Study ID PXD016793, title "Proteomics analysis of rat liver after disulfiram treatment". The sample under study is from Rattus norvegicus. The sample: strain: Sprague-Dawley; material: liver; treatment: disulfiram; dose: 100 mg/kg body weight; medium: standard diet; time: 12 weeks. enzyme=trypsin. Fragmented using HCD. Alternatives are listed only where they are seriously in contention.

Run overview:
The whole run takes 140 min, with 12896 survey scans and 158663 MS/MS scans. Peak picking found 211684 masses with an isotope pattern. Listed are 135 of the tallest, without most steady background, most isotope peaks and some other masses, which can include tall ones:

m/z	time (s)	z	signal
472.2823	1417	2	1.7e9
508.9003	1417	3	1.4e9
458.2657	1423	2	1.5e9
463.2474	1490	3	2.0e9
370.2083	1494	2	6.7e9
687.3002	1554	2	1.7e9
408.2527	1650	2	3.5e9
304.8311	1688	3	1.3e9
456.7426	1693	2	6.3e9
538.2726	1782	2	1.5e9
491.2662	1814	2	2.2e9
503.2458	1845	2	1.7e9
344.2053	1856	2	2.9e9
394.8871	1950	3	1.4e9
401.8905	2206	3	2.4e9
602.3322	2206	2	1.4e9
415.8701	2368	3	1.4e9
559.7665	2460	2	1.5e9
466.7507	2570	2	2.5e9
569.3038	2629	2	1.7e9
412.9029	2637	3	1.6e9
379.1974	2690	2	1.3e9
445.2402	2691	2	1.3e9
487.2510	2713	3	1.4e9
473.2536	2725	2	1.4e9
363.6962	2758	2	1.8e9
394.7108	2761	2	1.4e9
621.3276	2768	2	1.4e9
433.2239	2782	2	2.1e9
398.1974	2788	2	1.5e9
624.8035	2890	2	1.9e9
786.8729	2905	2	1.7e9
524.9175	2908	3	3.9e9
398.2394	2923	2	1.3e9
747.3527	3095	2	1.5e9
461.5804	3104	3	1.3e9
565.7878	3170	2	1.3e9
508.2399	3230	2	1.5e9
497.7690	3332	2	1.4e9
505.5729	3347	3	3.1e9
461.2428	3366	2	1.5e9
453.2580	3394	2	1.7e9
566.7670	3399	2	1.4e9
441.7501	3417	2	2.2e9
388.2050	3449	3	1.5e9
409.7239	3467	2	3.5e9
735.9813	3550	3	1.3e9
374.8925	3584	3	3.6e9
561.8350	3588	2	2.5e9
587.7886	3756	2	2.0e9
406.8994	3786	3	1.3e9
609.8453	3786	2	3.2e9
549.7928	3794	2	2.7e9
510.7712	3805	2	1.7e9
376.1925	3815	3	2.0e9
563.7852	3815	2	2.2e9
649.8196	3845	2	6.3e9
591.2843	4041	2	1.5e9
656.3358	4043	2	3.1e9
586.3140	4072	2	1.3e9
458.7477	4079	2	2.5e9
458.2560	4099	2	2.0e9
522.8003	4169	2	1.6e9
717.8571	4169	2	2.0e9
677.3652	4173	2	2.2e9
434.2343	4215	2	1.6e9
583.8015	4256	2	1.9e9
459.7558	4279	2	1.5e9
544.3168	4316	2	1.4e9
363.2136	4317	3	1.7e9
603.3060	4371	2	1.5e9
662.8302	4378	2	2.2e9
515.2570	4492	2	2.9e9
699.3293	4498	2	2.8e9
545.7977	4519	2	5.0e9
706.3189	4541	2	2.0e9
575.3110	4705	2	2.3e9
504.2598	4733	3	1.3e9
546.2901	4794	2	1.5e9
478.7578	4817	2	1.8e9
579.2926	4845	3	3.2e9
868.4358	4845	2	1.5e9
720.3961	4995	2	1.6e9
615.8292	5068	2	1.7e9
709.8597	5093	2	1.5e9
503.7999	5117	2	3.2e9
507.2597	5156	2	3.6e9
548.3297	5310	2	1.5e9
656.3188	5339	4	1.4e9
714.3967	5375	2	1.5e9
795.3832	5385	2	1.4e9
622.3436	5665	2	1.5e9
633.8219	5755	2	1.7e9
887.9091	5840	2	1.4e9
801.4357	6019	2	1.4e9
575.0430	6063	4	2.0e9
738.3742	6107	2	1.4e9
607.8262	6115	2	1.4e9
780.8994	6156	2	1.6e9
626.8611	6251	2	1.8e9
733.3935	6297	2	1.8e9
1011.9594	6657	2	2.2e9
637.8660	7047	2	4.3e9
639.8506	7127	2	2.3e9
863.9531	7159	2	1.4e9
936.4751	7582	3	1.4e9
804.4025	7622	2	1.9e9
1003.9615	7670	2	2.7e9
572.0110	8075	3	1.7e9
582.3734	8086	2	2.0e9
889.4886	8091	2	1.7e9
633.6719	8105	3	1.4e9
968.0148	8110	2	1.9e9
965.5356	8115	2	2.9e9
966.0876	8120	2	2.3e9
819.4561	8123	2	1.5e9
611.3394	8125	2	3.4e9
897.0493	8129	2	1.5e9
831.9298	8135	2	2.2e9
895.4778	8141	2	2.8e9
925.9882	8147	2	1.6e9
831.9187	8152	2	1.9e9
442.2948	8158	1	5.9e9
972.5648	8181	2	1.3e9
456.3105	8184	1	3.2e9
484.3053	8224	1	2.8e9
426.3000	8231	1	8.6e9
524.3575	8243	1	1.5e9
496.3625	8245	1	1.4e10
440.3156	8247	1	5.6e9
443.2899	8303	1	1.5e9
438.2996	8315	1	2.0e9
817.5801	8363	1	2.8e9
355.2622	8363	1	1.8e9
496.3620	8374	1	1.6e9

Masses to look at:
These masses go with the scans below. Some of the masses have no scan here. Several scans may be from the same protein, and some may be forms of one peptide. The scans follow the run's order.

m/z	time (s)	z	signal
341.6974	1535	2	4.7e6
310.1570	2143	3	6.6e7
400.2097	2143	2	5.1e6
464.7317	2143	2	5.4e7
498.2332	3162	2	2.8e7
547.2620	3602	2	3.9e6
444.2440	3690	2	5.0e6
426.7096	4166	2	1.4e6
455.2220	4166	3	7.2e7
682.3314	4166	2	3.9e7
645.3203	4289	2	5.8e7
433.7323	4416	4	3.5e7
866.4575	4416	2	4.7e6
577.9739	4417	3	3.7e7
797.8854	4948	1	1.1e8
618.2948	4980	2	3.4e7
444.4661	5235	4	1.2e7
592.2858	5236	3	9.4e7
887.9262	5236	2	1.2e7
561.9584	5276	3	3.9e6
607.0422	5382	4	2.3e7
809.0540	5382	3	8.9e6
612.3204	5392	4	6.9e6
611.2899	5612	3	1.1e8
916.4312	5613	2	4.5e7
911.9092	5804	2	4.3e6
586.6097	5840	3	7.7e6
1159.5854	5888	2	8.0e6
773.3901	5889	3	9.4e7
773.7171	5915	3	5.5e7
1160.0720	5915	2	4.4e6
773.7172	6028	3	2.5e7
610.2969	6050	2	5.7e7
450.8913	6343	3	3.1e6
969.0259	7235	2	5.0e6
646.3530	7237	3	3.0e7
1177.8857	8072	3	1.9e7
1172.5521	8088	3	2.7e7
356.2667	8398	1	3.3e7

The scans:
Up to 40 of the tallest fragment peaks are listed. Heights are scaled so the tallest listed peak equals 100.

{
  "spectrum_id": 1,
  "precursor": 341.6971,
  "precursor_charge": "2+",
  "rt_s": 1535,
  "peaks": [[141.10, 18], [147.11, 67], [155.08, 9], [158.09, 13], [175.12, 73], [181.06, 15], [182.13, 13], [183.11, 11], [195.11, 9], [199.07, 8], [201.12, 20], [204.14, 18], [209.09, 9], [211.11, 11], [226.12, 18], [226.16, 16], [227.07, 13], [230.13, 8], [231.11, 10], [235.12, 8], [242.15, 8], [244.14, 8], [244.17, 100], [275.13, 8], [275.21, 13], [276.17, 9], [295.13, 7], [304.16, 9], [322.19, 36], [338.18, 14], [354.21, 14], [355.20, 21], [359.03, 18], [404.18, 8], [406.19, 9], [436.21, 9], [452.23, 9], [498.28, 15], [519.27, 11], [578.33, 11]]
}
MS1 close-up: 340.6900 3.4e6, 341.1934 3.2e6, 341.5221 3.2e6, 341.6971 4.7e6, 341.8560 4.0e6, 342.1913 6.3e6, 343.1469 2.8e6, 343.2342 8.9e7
Match: no confident match

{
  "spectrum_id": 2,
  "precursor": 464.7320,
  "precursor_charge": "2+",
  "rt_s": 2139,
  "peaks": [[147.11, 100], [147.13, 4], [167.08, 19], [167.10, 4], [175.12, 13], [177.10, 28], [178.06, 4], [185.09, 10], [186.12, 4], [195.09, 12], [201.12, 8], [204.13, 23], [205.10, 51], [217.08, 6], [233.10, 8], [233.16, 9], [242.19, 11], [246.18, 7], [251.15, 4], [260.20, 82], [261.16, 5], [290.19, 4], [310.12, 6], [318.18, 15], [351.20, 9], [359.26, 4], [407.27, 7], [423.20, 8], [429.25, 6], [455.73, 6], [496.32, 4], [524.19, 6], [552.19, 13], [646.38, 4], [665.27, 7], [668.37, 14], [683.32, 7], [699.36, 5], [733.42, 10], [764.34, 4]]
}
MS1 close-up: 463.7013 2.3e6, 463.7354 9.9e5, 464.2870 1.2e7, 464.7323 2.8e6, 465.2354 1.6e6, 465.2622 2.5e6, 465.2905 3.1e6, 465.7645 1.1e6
Match: EMGDHLVK
Match probability: 0.99
Source protein: 4-hydroxyphenylpyruvate dioxygenase (Hpd, P32755)
Peak labels: 147.11 -> y1; 246.18 -> y2; 359.26 -> y3; 496.32 -> y4; 668.37 -> y6; 552.19 -> b5-H2O; 665.27 -> b6-H2O; 764.34 -> b7-H2O; 233.10 -> a2; 455.73 -> precursor-H2O^2; 310.12 -> int(GDH); 423.20 -> int(GDHL)

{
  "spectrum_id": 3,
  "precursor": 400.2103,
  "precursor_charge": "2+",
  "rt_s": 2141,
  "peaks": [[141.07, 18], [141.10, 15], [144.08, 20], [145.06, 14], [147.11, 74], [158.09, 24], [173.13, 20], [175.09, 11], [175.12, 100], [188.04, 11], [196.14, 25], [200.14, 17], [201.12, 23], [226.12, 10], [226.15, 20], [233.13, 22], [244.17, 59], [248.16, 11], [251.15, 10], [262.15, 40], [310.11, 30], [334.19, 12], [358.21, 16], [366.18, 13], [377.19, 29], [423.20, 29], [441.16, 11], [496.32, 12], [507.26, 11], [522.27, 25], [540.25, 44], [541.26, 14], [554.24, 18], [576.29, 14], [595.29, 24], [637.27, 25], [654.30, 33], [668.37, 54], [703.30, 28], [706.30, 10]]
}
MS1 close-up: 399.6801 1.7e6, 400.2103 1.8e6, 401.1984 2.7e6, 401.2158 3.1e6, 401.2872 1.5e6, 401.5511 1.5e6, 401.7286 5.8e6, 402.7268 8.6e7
Compared with scan 2, this peptide measures about 129.04 Da lighter. Recurring here: that scan's y1, y4 and y6.
Match: MGDHLVK
Match probability: 0.99
Source protein: 4-hydroxyphenylpyruvate dioxygenase (Hpd, P32755)
Peak labels: 147.11 -> y1; 496.32 -> y4; 668.37 -> y6; 441.16 -> b4; 554.24 -> b5

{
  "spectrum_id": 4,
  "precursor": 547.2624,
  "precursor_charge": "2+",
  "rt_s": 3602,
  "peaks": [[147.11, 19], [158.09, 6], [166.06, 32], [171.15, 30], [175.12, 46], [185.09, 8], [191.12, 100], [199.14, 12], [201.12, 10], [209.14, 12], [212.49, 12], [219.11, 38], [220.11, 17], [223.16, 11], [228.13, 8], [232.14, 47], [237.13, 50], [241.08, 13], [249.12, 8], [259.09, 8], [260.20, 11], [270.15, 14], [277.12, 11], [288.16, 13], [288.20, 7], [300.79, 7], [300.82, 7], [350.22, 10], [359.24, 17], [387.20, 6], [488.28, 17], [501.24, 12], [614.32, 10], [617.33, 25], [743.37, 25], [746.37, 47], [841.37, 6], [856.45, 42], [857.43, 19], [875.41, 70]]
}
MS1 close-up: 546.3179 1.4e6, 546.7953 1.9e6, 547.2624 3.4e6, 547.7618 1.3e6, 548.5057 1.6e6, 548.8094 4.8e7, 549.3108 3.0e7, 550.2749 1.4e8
Match: AFEEEQ[Deamidated]ALR
Match probability: 0.99
Source protein: 4-hydroxyphenylpyruvate dioxygenase (Hpd, P32755)
Peak labels: 175.12 -> y1; 288.20 -> y2; 359.24 -> y3; 488.28 -> y4; 617.33 -> y5; 746.37 -> y6; 875.41 -> y7; 219.11 -> b2; 158.09 -> y1-NH3; 191.12 -> a2; 241.08 -> int(EE-H2O); 249.12 -> int(FE-CO); 259.09 -> int(EE); 277.12 -> int(FE)

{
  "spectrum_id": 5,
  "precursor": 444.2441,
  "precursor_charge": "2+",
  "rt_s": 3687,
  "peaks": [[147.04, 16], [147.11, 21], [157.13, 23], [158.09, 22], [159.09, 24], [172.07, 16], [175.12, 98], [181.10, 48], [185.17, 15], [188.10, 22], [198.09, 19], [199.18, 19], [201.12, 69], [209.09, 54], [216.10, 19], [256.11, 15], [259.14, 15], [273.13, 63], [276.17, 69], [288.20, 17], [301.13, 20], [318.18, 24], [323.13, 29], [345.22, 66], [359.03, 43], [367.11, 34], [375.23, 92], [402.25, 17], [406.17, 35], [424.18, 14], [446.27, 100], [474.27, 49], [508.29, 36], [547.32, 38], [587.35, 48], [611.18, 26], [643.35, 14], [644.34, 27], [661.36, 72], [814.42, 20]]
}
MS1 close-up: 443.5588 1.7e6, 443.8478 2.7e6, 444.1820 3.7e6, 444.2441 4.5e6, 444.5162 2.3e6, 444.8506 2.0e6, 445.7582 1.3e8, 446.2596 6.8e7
Match: NWIGVGNK
Match probability: 0.90
Source protein: C-type lectin domain family 2 member D11 (Clec2d11, Q0H8B9) (or a close relative)
Peak labels: 147.11 -> y1; 318.18 -> y3; 474.27 -> y5; 587.35 -> y6; 301.13 -> b2; 273.13 -> a2; 159.09 -> Imm-W

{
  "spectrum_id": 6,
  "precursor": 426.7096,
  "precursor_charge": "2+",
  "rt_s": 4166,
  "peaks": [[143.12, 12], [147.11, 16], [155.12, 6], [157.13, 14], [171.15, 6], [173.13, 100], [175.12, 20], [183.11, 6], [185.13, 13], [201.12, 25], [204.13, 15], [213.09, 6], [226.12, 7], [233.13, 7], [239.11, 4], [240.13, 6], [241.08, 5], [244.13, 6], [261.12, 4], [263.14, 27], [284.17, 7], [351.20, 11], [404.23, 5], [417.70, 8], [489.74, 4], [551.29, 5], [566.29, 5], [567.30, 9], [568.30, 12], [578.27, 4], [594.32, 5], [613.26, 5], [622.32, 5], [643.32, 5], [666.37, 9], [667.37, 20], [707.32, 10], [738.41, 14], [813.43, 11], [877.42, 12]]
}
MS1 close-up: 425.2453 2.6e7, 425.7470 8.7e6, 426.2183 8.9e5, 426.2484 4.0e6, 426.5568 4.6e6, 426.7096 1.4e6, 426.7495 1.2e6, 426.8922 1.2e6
Match: EEDKFGK
Match probability: 0.80
Source protein: 4-hydroxyphenylpyruvate dioxygenase (Hpd, P32755), if the peptide is right
Peak labels: 147.11 -> y1; 204.13 -> y2; 351.20 -> y3; 594.32 -> y5; 241.08 -> b2-H2O; 417.70 -> precursor-H2O^2

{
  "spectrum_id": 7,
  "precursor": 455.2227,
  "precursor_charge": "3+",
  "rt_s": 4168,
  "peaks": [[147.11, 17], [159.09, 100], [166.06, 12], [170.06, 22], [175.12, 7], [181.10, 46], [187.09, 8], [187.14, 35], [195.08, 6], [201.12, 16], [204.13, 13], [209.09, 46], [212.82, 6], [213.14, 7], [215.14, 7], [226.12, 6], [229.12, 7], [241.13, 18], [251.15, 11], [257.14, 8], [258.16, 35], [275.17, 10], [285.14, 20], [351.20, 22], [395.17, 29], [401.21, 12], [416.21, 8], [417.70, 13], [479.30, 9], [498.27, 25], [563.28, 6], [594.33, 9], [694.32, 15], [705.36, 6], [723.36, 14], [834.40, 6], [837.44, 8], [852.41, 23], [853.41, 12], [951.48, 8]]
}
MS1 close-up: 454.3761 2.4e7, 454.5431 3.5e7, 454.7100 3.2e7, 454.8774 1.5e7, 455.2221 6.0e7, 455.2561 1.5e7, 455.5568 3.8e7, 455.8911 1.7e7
Match: EPWVEEDKFGK
Match probability: 0.99
Source protein: 4-hydroxyphenylpyruvate dioxygenase (Hpd, P32755)
Peak labels: 147.11 -> y1; 204.13 -> y2; 351.20 -> y3; 479.30 -> y4; 594.33 -> y5; 723.36 -> y6; 852.41 -> y7; 951.48 -> y8; 705.36 -> y6-H2O; 834.40 -> y7-H2O; 417.70 -> y7-H2O^2; 209.09 -> b2-H2O; 395.17 -> b3-H2O; 201.12 -> int(VE-CO); 229.12 -> int(VE); 159.09 -> Imm-W

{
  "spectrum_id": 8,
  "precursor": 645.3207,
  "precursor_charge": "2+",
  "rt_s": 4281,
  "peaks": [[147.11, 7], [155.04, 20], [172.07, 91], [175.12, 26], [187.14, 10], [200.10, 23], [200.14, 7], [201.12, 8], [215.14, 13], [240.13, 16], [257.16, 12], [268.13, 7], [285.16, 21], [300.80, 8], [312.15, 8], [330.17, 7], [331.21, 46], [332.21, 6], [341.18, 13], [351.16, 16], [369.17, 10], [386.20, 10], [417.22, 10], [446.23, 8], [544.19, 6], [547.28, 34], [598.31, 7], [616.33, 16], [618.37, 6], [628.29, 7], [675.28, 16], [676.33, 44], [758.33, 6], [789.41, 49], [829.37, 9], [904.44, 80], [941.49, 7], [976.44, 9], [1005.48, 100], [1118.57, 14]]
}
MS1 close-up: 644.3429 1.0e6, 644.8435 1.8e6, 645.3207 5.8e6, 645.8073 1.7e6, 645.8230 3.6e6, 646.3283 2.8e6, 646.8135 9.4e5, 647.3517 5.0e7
Match: GNLTDLETN[Deamidated]GVR
Match probability: 0.99
Source protein: 4-hydroxyphenylpyruvate dioxygenase (Hpd, P32755)
Peak labels: 175.12 -> y1; 331.21 -> y3; 446.23 -> y4; 547.28 -> y5; 676.33 -> y6; 789.41 -> y7; 904.44 -> y8; 1005.48 -> y9; 1118.57 -> y10; 172.07 -> b2; 285.16 -> b3; 386.20 -> b4; 155.04 -> b2-NH3; 268.13 -> b3-NH3; 369.17 -> b4-NH3; 257.16 -> a3; 187.14 -> int(LT-CO); 215.14 -> int(LT); 312.15 -> int(LTD-H2O); 330.17 -> int(LTD)

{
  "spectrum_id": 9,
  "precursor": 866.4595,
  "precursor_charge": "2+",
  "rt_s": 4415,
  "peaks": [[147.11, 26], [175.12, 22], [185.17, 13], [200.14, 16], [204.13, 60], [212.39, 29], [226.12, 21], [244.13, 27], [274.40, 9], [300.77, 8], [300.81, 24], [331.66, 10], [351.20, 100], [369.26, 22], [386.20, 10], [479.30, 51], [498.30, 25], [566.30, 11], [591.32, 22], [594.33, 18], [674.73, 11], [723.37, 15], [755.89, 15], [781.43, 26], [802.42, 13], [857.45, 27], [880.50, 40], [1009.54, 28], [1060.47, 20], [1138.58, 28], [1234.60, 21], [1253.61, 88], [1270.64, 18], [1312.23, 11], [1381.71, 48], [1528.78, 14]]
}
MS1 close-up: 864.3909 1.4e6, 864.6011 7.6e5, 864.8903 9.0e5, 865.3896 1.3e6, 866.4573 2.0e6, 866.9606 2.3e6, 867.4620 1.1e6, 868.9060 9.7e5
Relative to scan 7, this peptide measures about 368.26 Da heavier. Recurring here: scan 7's y1, y2, y3, y4, y5 and y6.
Match: IVREPWVEEDKFGK
Match probability: 0.99
Source protein: 4-hydroxyphenylpyruvate dioxygenase (Hpd, P32755)
Peak labels: 147.11 -> y1; 204.13 -> y2; 351.20 -> y3; 479.30 -> y4; 594.33 -> y5; 723.37 -> y6; 1234.60 -> y10; 369.26 -> b3; 498.30 -> b4; 781.43 -> b6; 880.50 -> b7; 1009.54 -> b8; 1138.58 -> b9; 1253.61 -> b10; 1381.71 -> b11; 1528.78 -> b12; 755.89 -> b12-H2O^2; 185.17 -> a2; 857.45 -> precursor-H2O^2; 244.13 -> int(DK)

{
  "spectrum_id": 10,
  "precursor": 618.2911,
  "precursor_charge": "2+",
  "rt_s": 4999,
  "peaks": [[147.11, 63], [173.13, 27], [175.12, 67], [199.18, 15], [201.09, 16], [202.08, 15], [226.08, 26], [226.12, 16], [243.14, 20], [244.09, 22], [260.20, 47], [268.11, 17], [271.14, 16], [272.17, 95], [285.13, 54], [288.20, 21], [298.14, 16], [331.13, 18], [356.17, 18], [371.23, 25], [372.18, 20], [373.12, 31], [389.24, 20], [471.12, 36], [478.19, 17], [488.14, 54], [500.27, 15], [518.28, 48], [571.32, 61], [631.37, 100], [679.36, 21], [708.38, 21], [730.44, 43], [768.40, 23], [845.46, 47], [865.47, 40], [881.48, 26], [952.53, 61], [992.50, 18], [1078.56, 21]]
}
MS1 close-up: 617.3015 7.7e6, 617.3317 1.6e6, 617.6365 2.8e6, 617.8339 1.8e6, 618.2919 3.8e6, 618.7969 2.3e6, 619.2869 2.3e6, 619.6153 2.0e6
Match: ENM[Oxidation]DVLEELK
Match probability: 0.90
Source protein: 4-hydroxyphenylpyruvate dioxygenase (Hpd, P32755)
Peak labels: 147.11 -> y1; 260.20 -> y2; 389.24 -> y3; 518.28 -> y4; 631.37 -> y5; 730.44 -> y6; 845.46 -> y7; 992.50 -> y8; 244.09 -> b2; 371.23 -> y3-H2O; 500.27 -> y4-H2O; 226.08 -> b2-H2O; 373.12 -> b3-H2O; 488.14 -> b4-H2O; 243.14 -> int(LE); 372.18 -> int(LEE)

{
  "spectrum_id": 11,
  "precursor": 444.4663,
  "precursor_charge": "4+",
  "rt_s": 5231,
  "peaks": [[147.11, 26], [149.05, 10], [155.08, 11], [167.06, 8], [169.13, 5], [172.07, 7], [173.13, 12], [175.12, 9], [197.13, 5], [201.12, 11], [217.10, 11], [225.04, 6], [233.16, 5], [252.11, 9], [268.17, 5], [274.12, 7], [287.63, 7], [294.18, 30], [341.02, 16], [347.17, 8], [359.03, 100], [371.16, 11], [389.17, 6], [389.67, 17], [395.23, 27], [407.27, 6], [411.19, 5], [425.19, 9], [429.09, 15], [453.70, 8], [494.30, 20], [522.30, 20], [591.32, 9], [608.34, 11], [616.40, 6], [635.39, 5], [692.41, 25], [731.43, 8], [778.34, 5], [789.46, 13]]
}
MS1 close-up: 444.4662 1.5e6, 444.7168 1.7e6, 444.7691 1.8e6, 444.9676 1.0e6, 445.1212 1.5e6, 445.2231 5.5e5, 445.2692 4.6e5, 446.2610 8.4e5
Match: HNHQGFGAGNFNSLFK
Match probability: 0.99
Source protein: 4-hydroxyphenylpyruvate dioxygenase (Hpd, P32755)
Peak labels: 147.11 -> y1; 294.18 -> y2; 407.27 -> y3; 494.30 -> y4; 608.34 -> y5; 252.11 -> b2; 389.17 -> b3; 287.63 -> b5^2; 778.34 -> b7; 389.67 -> b7^2; 425.19 -> b8^2; 453.70 -> b9^2; 371.16 -> b3-H2O
Looks chimeric with: VPGIFISR (2+, m/z 444.77): 175.12 -> y1; 197.13 -> b2; 522.30 -> y4; 635.39 -> y5; 692.41 -> y6; 789.46 -> y7

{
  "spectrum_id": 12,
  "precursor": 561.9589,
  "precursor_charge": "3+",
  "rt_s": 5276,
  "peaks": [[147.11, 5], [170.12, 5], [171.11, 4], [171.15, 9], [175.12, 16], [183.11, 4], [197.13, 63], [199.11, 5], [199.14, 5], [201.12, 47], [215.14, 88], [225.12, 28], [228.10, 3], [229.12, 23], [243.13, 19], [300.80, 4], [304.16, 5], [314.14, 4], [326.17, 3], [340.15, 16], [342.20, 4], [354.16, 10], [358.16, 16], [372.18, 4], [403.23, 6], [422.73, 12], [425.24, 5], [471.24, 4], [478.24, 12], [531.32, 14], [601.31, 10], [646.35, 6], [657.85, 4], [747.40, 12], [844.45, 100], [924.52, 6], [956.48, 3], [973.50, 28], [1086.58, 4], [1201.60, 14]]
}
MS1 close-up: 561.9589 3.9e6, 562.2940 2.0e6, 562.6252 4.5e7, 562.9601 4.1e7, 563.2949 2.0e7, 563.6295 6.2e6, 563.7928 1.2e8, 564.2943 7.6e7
Match: unknown
Several fragments fit a peptide of similar m/z: EIEIDIEPTDKVER (3+, m/z 562.63): 175.12 -> y1; 243.13 -> b2; 372.18 -> b3; 403.23 -> y3; 531.32 -> y4; 646.35 -> y5; 747.40 -> y6; 844.45 -> y7; 973.50 -> y8; 1086.58 -> y9; 1201.60 -> y10

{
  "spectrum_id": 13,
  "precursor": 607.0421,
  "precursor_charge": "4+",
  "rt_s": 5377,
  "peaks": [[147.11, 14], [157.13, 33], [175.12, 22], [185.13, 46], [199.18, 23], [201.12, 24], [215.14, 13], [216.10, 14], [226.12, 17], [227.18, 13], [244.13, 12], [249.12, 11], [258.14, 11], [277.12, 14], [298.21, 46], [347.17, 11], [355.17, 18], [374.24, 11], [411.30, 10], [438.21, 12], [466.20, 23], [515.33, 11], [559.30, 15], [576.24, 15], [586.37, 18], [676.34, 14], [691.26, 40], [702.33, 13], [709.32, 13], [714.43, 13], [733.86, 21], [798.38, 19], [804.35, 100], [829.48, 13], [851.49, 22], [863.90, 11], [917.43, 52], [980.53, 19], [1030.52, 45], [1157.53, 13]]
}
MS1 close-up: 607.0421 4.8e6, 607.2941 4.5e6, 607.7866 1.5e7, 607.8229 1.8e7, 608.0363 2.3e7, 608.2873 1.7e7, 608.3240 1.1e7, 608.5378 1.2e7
Match: HGDGVKDIAFEVEDC[Carbamidomethyl]EHIVQK
Match probability: 0.90
Source protein: 4-hydroxyphenylpyruvate dioxygenase (Hpd, P32755)
Peak labels: 147.11 -> y1; 374.24 -> y3; 1157.53 -> y9; 466.20 -> b5; 709.32 -> b7; 355.17 -> b7^2; 258.14 -> y2-NH3; 438.21 -> a5

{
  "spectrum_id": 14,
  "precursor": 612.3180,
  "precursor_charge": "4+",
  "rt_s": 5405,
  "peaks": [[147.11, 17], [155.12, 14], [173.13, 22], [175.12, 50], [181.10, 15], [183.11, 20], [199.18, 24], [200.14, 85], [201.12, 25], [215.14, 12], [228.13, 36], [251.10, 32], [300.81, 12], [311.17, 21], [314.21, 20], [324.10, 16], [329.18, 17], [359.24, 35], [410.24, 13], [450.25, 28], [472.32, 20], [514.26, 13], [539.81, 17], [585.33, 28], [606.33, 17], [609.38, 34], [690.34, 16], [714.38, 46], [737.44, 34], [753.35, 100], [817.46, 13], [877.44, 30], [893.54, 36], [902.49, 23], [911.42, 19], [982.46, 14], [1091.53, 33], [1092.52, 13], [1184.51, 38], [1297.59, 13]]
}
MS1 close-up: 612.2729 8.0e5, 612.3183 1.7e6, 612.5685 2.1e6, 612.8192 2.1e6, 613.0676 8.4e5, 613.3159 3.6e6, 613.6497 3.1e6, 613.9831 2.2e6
Match: KSQIQEYVDYNGGAGVQHIALR
Match probability: 0.99
Source protein: 4-hydroxyphenylpyruvate dioxygenase (Hpd, P32755)
Peak labels: 175.12 -> y1; 359.24 -> y3; 472.32 -> y4; 609.38 -> y5; 737.44 -> y6; 893.54 -> y8; 539.81 -> y11^2; 585.33 -> b5; 714.38 -> b6; 877.44 -> b7; 1091.53 -> b9; 410.24 -> y7-NH3^2; 228.13 -> int(AGV); 311.17 -> int(SQI-H2O); 329.18 -> int(SQI); 450.25 -> int(QHIA)

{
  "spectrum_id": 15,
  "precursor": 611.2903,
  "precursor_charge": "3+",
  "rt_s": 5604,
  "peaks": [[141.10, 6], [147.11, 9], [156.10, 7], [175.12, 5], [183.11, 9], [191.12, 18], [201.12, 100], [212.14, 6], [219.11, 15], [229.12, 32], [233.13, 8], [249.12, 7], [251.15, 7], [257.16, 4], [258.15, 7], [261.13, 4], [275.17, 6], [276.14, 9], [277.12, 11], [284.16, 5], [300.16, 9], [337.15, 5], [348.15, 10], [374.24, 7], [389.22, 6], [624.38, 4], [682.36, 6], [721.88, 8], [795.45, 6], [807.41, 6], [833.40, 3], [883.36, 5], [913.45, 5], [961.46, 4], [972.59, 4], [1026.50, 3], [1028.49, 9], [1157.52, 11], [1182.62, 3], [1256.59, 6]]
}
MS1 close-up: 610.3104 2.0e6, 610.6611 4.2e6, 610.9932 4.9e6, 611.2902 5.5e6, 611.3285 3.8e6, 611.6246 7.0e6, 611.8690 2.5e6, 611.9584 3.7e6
Against scan 13, this peptide measures about 593.29 Da lighter. The peaks in common include that scan's y1, y3 and y9.
Match: DIAFEVEDC[Carbamidomethyl]EHIVQK
Match probability: 0.99
Source protein: 4-hydroxyphenylpyruvate dioxygenase (Hpd, P32755)
Peak labels: 147.11 -> y1; 275.17 -> y2; 374.24 -> y3; 624.38 -> y5; 913.45 -> y7; 1028.49 -> y8; 1157.52 -> y9; 1256.59 -> y10; 229.12 -> b2; 300.16 -> b3; 257.16 -> y2-H2O; 258.15 -> y2-NH3; 201.12 -> a2; 191.12 -> int(AF-CO); 219.11 -> int(AF); 249.12 -> int(FE-CO); 251.15 -> int(HI); 277.12 -> int(FE); 348.15 -> int(AFE)

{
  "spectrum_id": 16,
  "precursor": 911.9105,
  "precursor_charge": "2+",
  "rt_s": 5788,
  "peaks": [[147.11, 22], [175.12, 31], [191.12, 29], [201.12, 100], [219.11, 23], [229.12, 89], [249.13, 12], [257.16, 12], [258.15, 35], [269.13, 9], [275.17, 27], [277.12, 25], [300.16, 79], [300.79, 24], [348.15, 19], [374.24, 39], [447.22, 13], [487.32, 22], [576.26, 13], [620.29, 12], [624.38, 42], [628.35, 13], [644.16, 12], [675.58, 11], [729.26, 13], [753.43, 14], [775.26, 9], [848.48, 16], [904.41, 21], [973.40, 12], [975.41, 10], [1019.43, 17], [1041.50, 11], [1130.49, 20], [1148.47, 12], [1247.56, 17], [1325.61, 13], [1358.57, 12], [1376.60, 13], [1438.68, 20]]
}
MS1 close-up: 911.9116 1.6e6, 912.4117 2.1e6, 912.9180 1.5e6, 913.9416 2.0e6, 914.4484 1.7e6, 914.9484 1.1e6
Against scan 15, this peptide measures about 9.04 Da lighter. Recurring here: scan 15's b2, b3, y1, y2, y3 and y5. Moved by the same mass: that scan's y7 to 904.41, y8 to 1019.43, y10 to 1247.56.
Match: DIAFEVEDC[Trioxidation]EHIVQK
Match probability: 0.90
Source protein: 4-hydroxyphenylpyruvate dioxygenase (Hpd, P32755)
Peak labels: 147.11 -> y1; 275.17 -> y2; 374.24 -> y3; 487.32 -> y4; 624.38 -> y5; 753.43 -> y6; 904.41 -> y7; 1019.43 -> y8; 1247.56 -> y10; 1376.60 -> y11; 229.12 -> b2; 300.16 -> b3; 447.22 -> b4; 576.26 -> b5; 257.16 -> y2-H2O; 258.15 -> y2-NH3; 1130.49 -> y9-H2O; 1358.57 -> y11-H2O; 201.12 -> a2; 191.12 -> int(AF-CO); 219.11 -> int(AF); 249.13 -> int(FE-CO); 277.12 -> int(FE)

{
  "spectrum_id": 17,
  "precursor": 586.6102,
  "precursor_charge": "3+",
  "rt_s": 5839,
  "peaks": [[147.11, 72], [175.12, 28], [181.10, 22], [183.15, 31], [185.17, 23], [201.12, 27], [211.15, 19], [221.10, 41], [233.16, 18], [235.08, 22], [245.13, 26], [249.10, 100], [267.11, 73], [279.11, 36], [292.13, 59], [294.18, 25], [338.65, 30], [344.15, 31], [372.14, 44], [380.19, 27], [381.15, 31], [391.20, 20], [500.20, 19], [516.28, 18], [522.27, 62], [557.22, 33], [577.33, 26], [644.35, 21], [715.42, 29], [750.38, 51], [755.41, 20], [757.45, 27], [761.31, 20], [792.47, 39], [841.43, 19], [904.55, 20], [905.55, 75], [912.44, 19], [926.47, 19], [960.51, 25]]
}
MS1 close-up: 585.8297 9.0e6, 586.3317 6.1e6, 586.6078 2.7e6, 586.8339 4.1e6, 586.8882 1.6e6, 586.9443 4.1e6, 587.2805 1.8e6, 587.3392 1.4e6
Against scan 11, the neutral mass is about 17.03 Da lighter. The peaks in common include scan 11's y1 and y2. Moved by the same mass, divided by the ion's charge: that scan's b2 to 235.08, b3 to 372.14, b5^2 to 279.11, b7 to 761.31, b7^2 to 381.15.
Match: HN[Ammonia-loss]HQGFGAGNFNSLFK
Match probability: 0.70
Source protein: 4-hydroxyphenylpyruvate dioxygenase (Hpd, P32755), if the peptide is right
Peak labels: 147.11 -> y1; 294.18 -> y2; 755.41 -> y6; 926.47 -> y8; 235.08 -> b2; 372.14 -> b3; 500.20 -> b4; 557.22 -> b5; 279.11 -> b5^2; 761.31 -> b7; 381.15 -> b7^2; 344.15 -> a3

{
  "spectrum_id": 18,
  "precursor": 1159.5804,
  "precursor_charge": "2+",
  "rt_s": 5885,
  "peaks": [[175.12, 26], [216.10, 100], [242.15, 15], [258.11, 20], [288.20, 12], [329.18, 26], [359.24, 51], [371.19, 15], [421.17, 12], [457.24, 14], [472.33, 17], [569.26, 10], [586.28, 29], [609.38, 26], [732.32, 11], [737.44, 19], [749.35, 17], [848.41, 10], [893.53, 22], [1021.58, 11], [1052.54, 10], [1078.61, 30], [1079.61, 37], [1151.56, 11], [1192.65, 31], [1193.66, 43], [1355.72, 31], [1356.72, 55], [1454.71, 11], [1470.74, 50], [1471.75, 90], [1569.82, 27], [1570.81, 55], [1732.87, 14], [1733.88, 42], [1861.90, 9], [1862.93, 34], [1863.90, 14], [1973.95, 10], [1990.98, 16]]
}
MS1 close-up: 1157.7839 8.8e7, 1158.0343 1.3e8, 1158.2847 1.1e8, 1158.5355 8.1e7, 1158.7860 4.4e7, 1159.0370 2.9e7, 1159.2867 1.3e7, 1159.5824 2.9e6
Compared with scan 14, this peptide measures about 128.10 Da lighter. The peaks in common include that scan's y1, y3, y4, y5, y6 and y8. Shifted by that mass: scan 14's b5 to 457.24 (b4 here), b6 to 586.28 (b5 here), b7 to 749.35 (b6 here).
Match: SQIQEYVDYNGGAGVQHIALR
Match probability: 0.99
Source protein: 4-hydroxyphenylpyruvate dioxygenase (Hpd, P32755)
Peak labels: 175.12 -> y1; 288.20 -> y2; 359.24 -> y3; 472.33 -> y4; 609.38 -> y5; 737.44 -> y6; 893.53 -> y8; 1021.58 -> y10; 1078.61 -> y11; 1192.65 -> y12; 1355.72 -> y13; 1470.74 -> y14; 1569.82 -> y15; 1732.87 -> y16; 216.10 -> b2; 329.18 -> b3; 457.24 -> b4; 586.28 -> b5; 749.35 -> b6; 848.41 -> b7; 732.32 -> b6-NH3; 242.15 -> int(QI); 258.11 -> int(QE); 371.19 -> int(IQE); 421.17 -> int(QEY); 1079.61 -> y11+i; 1193.66 -> y12+i

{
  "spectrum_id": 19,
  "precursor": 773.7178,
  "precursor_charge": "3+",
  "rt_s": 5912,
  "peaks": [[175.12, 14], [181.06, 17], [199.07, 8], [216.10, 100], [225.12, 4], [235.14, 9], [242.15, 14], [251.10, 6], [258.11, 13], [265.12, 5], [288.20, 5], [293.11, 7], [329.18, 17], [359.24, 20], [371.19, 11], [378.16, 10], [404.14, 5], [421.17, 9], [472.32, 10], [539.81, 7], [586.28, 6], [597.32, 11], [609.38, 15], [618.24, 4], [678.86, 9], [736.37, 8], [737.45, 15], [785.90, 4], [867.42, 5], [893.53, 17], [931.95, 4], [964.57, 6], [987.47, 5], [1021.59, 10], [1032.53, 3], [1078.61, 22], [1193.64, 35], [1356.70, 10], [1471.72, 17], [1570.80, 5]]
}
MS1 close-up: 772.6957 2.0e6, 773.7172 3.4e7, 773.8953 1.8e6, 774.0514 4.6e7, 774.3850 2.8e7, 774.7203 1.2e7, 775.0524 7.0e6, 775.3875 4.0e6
Relative to scan 18, this peptide measures about 0.99 Da heavier. Shared peaks include scan 18's y2, y3, y4, y5, y6, y8, y10 and y11. Shifted by that mass: that scan's y12 to 1193.64, y13 to 1356.70, y14 to 1471.72, y15 to 1570.80.
Match: SQIQEYVDYN[Deamidated]GGAGVQHIALR
Match probability: 0.99
Source protein: 4-hydroxyphenylpyruvate dioxygenase (Hpd, P32755)
Peak labels: 175.12 -> y1; 288.20 -> y2; 359.24 -> y3; 472.32 -> y4; 609.38 -> y5; 737.45 -> y6; 893.53 -> y8; 964.57 -> y9; 1021.59 -> y10; 1078.61 -> y11; 539.81 -> y11^2; 1193.64 -> y12; 597.32 -> y12^2; 1356.70 -> y13; 678.86 -> y13^2; 1471.72 -> y14; 736.37 -> y14^2; 1570.80 -> y15; 785.90 -> y15^2; 867.42 -> y16^2; 931.95 -> y17^2; 216.10 -> b2; 329.18 -> b3; 586.28 -> b5; 987.47 -> y18-NH3^2; 199.07 -> b2-NH3; 242.15 -> int(QI); 258.11 -> int(QE); 265.12 -> int(EY-CO); 293.11 -> int(EY); 371.19 -> int(IQE); 378.16 -> int(YVD); 421.17 -> int(QEY)

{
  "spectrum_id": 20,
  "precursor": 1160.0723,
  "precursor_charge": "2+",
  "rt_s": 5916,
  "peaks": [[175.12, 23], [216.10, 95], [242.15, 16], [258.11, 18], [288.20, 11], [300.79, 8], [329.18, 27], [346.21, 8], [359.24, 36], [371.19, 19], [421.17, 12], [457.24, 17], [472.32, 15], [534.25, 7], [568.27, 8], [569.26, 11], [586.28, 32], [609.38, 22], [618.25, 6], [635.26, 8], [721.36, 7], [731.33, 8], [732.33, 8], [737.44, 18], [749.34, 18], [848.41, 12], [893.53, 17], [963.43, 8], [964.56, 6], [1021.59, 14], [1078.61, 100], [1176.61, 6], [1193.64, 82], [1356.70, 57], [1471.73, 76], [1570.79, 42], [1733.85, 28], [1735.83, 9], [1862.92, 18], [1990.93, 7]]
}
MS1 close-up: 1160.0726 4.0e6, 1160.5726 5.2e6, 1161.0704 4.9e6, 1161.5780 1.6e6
The same neutral mass as scan 19, in a different charge state and at about the same time. The peaks in common include that scan's y8, y9, y10, y11, y12, y13, y14 and y15.
Match: SQIQEYVDYN[Deamidated]GGAGVQHIALR
Match probability: 0.99
Source protein: 4-hydroxyphenylpyruvate dioxygenase (Hpd, P32755)
Peak labels: 175.12 -> y1; 288.20 -> y2; 359.24 -> y3; 472.32 -> y4; 609.38 -> y5; 737.44 -> y6; 893.53 -> y8; 964.56 -> y9; 1021.59 -> y10; 1078.61 -> y11; 1193.64 -> y12; 1356.70 -> y13; 1471.73 -> y14; 1570.79 -> y15; 1733.85 -> y16; 1862.92 -> y17; 216.10 -> b2; 329.18 -> b3; 457.24 -> b4; 586.28 -> b5; 749.34 -> b6; 848.41 -> b7; 963.43 -> b8; 1176.61 -> y12-NH3; 568.27 -> b5-H2O; 569.26 -> b5-NH3; 731.33 -> b6-H2O; 732.33 -> b6-NH3; 721.36 -> a6; 242.15 -> int(QI); 258.11 -> int(QE); 371.19 -> int(IQE); 421.17 -> int(QEY); 534.25 -> int(IQEY)

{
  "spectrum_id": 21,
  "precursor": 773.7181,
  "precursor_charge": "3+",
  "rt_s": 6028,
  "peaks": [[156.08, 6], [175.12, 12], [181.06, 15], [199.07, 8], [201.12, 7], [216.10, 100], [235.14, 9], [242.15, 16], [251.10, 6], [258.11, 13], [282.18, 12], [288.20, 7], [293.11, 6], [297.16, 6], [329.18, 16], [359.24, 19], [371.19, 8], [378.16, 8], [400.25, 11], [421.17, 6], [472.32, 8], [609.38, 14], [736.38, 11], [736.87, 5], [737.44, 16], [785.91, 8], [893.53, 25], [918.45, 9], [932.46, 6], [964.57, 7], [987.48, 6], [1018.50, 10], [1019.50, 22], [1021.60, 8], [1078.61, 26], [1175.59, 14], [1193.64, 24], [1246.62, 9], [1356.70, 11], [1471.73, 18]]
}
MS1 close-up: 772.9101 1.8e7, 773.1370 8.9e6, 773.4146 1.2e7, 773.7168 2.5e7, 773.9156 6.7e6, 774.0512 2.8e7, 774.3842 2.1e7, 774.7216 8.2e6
The same precursor as scan 19, but 2 min later. Recurring here: scan 19's y9, y10, y11, y12, y13, y14, y14^2 and y15^2.
Match: SQIQEYVDYN[Deamidated]GGAGVQHIALR
Match probability: 0.99
Source protein: 4-hydroxyphenylpyruvate dioxygenase (Hpd, P32755)
Peak labels: 175.12 -> y1; 288.20 -> y2; 359.24 -> y3; 472.32 -> y4; 609.38 -> y5; 737.44 -> y6; 893.53 -> y8; 964.57 -> y9; 1021.60 -> y10; 1078.61 -> y11; 1193.64 -> y12; 1356.70 -> y13; 1471.73 -> y14; 736.38 -> y14^2; 785.91 -> y15^2; 216.10 -> b2; 329.18 -> b3; 987.48 -> y18-NH3^2; 199.07 -> b2-NH3; 242.15 -> int(QI); 258.11 -> int(QE); 293.11 -> int(EY); 371.19 -> int(IQE); 378.16 -> int(YVD); 421.17 -> int(QEY)

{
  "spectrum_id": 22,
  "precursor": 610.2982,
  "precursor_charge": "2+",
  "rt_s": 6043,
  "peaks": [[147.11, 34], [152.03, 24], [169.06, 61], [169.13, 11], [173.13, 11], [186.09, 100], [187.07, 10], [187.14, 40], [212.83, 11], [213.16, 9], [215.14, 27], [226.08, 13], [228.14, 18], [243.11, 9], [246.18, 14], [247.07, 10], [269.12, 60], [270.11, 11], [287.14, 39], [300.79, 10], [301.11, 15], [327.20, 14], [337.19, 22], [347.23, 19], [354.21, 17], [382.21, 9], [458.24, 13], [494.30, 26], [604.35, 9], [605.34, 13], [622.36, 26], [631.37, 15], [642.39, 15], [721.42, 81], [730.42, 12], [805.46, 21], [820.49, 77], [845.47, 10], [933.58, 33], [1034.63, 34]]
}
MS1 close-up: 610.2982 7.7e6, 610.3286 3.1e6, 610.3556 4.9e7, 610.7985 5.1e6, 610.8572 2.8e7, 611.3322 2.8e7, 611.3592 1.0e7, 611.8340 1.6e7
Compared with scan 10, this peptide measures about 15.99 Da lighter. Recurring here: scan 10's y1, y5, y6 and y7.
Match: ENMDVLEELK
Match probability: 0.90
Source protein: 4-hydroxyphenylpyruvate dioxygenase (Hpd, P32755)
Peak labels: 147.11 -> y1; 631.37 -> y5; 730.42 -> y6; 845.47 -> y7; 226.08 -> b2-H2O
Looks chimeric with: GQTLVVQFTVK (2+, m/z 610.36): 186.09 -> b2; 246.18 -> y2; 287.14 -> b3; 347.23 -> y3; 494.30 -> y4; 622.36 -> y5; 721.42 -> y6; 820.49 -> y7; 933.58 -> y8; 1034.63 -> y9

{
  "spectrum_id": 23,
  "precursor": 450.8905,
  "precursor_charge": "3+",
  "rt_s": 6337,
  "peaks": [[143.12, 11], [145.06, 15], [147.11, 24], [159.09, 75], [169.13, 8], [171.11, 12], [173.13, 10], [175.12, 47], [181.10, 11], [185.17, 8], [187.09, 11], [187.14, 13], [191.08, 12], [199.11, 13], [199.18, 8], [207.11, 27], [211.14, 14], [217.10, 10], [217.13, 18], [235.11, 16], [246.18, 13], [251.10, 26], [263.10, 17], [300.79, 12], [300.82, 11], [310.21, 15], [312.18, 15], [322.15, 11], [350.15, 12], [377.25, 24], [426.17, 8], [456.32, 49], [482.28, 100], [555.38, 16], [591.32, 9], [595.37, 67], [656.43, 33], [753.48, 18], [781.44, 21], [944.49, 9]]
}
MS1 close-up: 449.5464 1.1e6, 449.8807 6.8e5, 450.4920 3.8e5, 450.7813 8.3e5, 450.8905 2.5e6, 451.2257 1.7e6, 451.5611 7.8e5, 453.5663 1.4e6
Match: GSFDYWIGLHR
Match probability: 0.99
Source protein: C-type lectin domain family 2 member D11 (Clec2d11, Q0H8B9)
Peak labels: 175.12 -> y1; 312.18 -> y2; 482.28 -> y4; 595.37 -> y5; 781.44 -> y6; 145.06 -> b2; 143.12 -> int(IG-CO); 171.11 -> int(IG); 207.11 -> int(SF-CO); 217.10 -> int(SF-H2O); 235.11 -> int(SF); 263.10 -> int(FD); 426.17 -> int(FDY); 159.09 -> Imm-W

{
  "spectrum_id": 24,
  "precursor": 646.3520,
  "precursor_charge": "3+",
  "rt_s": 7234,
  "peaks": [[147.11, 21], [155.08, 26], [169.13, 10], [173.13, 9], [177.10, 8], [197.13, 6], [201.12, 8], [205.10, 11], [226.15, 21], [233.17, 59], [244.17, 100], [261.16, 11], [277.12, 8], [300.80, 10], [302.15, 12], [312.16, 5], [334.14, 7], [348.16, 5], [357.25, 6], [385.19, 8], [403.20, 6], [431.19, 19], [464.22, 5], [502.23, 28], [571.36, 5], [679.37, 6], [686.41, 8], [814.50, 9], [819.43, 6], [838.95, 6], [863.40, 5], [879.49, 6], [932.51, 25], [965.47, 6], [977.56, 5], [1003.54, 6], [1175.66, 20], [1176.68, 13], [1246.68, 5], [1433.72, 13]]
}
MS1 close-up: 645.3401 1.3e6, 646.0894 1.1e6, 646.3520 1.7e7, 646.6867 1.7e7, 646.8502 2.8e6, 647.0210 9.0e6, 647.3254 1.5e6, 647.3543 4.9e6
Match: FLPGFEAPTYKDTLLPK
Match probability: 0.99
Source protein: 4-hydroxyphenylpyruvate dioxygenase (Hpd, P32755)
Peak labels: 147.11 -> y1; 244.17 -> y2; 357.25 -> y3; 686.41 -> y6; 814.50 -> y7; 977.56 -> y8; 1175.66 -> y10; 1246.68 -> y11; 838.95 -> y15^2; 261.16 -> b2; 226.15 -> y2-H2O; 679.37 -> y12-H2O^2; 233.17 -> a2; 155.08 -> int(PG); 177.10 -> int(GF-CO); 205.10 -> int(GF); 277.12 -> int(FE); 302.15 -> int(PGF); 334.14 -> int(GFE); 348.16 -> int(FEA); 431.19 -> int(PGFE); 502.23 -> int(PGFEA)

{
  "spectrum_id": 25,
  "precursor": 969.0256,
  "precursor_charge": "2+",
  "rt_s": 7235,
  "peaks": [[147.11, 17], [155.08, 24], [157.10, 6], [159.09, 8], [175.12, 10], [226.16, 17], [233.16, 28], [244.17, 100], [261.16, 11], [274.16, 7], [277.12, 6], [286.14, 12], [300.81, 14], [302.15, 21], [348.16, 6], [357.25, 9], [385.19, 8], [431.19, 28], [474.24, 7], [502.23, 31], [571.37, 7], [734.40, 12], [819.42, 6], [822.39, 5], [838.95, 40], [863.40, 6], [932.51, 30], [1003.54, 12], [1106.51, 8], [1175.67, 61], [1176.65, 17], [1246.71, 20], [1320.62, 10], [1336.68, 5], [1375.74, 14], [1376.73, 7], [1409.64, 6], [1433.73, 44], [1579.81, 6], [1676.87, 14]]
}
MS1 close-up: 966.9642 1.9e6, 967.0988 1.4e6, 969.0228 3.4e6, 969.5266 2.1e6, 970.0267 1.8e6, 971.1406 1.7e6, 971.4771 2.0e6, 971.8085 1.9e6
The same neutral mass as scan 24, at another charge and at about the same time. The peaks in common include scan 24's b2, y1, y2, y3, y10, y11 and y15^2.
Match: FLPGFEAPTYKDTLLPK
Match probability: 0.99
Source protein: 4-hydroxyphenylpyruvate dioxygenase (Hpd, P32755)
Peak labels: 147.11 -> y1; 244.17 -> y2; 357.25 -> y3; 1175.67 -> y10; 1246.71 -> y11; 1375.74 -> y12; 1579.81 -> y14; 1676.87 -> y15; 838.95 -> y15^2; 261.16 -> b2; 226.16 -> y2-H2O; 233.16 -> a2; 155.08 -> int(PG); 277.12 -> int(FE); 302.15 -> int(PGF); 348.16 -> int(FEA); 431.19 -> int(PGFE); 502.23 -> int(PGFEA)

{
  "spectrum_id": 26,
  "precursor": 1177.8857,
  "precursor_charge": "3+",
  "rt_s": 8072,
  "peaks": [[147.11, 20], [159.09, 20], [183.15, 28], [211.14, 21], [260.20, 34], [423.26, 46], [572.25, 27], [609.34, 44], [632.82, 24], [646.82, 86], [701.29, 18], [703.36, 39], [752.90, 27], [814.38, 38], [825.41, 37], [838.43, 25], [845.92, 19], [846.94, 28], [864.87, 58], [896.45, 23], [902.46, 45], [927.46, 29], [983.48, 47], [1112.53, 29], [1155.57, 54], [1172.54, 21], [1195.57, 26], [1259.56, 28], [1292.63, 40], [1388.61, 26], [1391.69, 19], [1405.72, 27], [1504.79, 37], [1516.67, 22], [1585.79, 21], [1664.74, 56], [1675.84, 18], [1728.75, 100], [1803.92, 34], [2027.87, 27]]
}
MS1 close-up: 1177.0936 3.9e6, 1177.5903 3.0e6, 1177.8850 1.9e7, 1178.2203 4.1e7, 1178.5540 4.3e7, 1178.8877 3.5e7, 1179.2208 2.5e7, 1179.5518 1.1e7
Match: LPSC[Carbamidomethyl]NLEIIDHIVGNQPDQEM[Oxidation]ESASEWYLK
Match probability: 0.95
Source protein: 4-hydroxyphenylpyruvate dioxygenase (Hpd, P32755)
Peak labels: 147.11 -> y1; 260.20 -> y2; 423.26 -> y3; 609.34 -> y4; 825.41 -> y6; 896.45 -> y7; 983.48 -> y8; 1112.53 -> y9; 1259.56 -> y10; 1388.61 -> y11; 1516.67 -> y12; 1728.75 -> y14; 864.87 -> y14^2; 2027.87 -> y17; 211.14 -> b2; 572.25 -> b5; 814.38 -> b7; 927.46 -> b8; 1155.57 -> b10; 1292.63 -> b11; 646.82 -> b11^2; 1405.72 -> b12; 703.36 -> b12^2; 1504.79 -> b13; 752.90 -> b13^2; 1675.84 -> b15; 838.43 -> b15^2; 1803.92 -> b16; 902.46 -> b16^2; 1195.57 -> y10-CH4SO; 1664.74 -> y14-CH4SO; 183.15 -> a2; 701.29 -> int(PSC[Carbamidomethyl]NLE); 159.09 -> Imm-W

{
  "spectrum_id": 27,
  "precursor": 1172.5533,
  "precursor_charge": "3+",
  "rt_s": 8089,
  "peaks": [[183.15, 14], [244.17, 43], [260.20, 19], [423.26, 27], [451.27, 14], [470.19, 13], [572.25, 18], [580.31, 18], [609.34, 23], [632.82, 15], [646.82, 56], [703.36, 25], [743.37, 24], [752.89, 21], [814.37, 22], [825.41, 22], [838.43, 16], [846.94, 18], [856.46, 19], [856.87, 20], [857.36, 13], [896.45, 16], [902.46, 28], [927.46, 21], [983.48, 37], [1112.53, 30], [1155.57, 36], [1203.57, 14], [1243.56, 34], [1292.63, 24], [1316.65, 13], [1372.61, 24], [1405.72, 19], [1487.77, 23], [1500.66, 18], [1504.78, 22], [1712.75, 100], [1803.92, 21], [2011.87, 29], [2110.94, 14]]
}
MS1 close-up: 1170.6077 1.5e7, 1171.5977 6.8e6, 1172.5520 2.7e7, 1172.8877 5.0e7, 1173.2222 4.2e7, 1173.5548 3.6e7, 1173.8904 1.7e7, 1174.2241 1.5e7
Against scan 26, this peptide measures about 16.00 Da lighter. The peaks in common include scan 26's b16^2, y2, y3, y4, y6, y7, y8 and y9. Moved by the same mass, divided by the ion's charge: that scan's y10 to 1243.56, y11 to 1372.61, y12 to 1500.66, y14 to 1712.75, y14^2 to 856.87.
Match: LPSC[Carbamidomethyl]NLEIIDHIVGNQPDQEMESASEWYLK
Match probability: 0.98
Source protein: 4-hydroxyphenylpyruvate dioxygenase (Hpd, P32755)
Peak labels: 260.20 -> y2; 423.26 -> y3; 609.34 -> y4; 825.41 -> y6; 896.45 -> y7; 983.48 -> y8; 1112.53 -> y9; 1243.56 -> y10; 1372.61 -> y11; 1500.66 -> y12; 1712.75 -> y14; 856.87 -> y14^2; 2011.87 -> y17; 2110.94 -> y18; 572.25 -> b5; 814.37 -> b7; 927.46 -> b8; 1155.57 -> b10; 1292.63 -> b11; 646.82 -> b11^2; 1405.72 -> b12; 703.36 -> b12^2; 1504.78 -> b13; 752.89 -> b13^2; 838.43 -> b15^2; 1803.92 -> b16; 902.46 -> b16^2; 183.15 -> a2; 470.19 -> int(PDQE)

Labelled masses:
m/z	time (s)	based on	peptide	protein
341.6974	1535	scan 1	unlabelled	-
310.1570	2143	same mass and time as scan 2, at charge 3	EMGDHLVK	Hpd
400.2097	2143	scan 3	MGDHLVK	Hpd
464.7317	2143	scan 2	EMGDHLVK	Hpd
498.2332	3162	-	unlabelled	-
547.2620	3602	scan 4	AFEEEQ[Deamidated]ALR	Hpd
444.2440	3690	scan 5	NWIGVGNK	Clec2d11 (or a close relative)
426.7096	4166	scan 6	EEDKFGK (uncertain)	Hpd, if the peptide is right
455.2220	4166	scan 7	EPWVEEDKFGK	Hpd
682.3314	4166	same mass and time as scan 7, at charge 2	EPWVEEDKFGK	Hpd
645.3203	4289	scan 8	GNLTDLETN[Deamidated]GVR	Hpd
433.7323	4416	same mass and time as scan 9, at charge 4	IVREPWVEEDKFGK	Hpd
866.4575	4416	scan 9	IVREPWVEEDKFGK	Hpd
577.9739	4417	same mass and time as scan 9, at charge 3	IVREPWVEEDKFGK	Hpd
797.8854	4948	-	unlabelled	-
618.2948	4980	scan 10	ENM[Oxidation]DVLEELK	Hpd
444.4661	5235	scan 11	HNHQGFGAGNFNSLFK	Hpd
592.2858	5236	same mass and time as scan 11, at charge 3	HNHQGFGAGNFNSLFK	Hpd
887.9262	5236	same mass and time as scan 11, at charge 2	HNHQGFGAGNFNSLFK	Hpd
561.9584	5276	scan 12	unlabelled	-
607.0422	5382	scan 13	HGDGVKDIAFEVEDC[Carbamidomethyl]EHIVQK	Hpd
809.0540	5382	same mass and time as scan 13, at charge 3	HGDGVKDIAFEVEDC[Carbamidomethyl]EHIVQK	Hpd
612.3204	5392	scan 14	KSQIQEYVDYNGGAGVQHIALR	Hpd
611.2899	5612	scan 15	DIAFEVEDC[Carbamidomethyl]EHIVQK	Hpd
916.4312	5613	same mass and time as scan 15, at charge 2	DIAFEVEDC[Carbamidomethyl]EHIVQK	Hpd
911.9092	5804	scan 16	DIAFEVEDC[Trioxidation]EHIVQK	Hpd
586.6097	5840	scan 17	HN[Ammonia-loss]HQGFGAGNFNSLFK (uncertain)	Hpd, if the peptide is right
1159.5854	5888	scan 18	SQIQEYVDYNGGAGVQHIALR	Hpd
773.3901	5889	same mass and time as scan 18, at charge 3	SQIQEYVDYNGGAGVQHIALR	Hpd
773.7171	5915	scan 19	SQIQEYVDYN[Deamidated]GGAGVQHIALR	Hpd
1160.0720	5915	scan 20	SQIQEYVDYN[Deamidated]GGAGVQHIALR	Hpd
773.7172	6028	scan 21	SQIQEYVDYN[Deamidated]GGAGVQHIALR	Hpd
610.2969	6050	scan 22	ENMDVLEELK	Hpd
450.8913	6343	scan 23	GSFDYWIGLHR	Clec2d11
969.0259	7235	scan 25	FLPGFEAPTYKDTLLPK	Hpd
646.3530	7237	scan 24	FLPGFEAPTYKDTLLPK	Hpd
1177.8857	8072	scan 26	LPSC[Carbamidomethyl]NLEIIDHIVGNQPDQEM[Oxidation]ESASEWYLK	Hpd
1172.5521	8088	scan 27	LPSC[Carbamidomethyl]NLEIIDHIVGNQPDQEMESASEWYLK	Hpd
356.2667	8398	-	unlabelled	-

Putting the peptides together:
- Scans 2, 3, 4, 7, 8, 9, 10, 11, 13, 14, 15, 16, 18, 19, 20, 21, 22, 24, 25, 26 and 27: 14 peptides of 4-hydroxyphenylpyruvate dioxygenase (Hpd, P32755). These scans cover residues 81-109, 117-130, 156-202, 249-270, 312-321 and 354-390 of its 393 residues. Scans 6 and 17 may belong here too.
- Scans 5 and 23: 2 peptides of C-type lectin domain family 2 member D11 (Clec2d11, Q0H8B9). These scans cover residues 83-90 and 132-142 of its 207 residues. 1 of the peptides could also come from a close relative.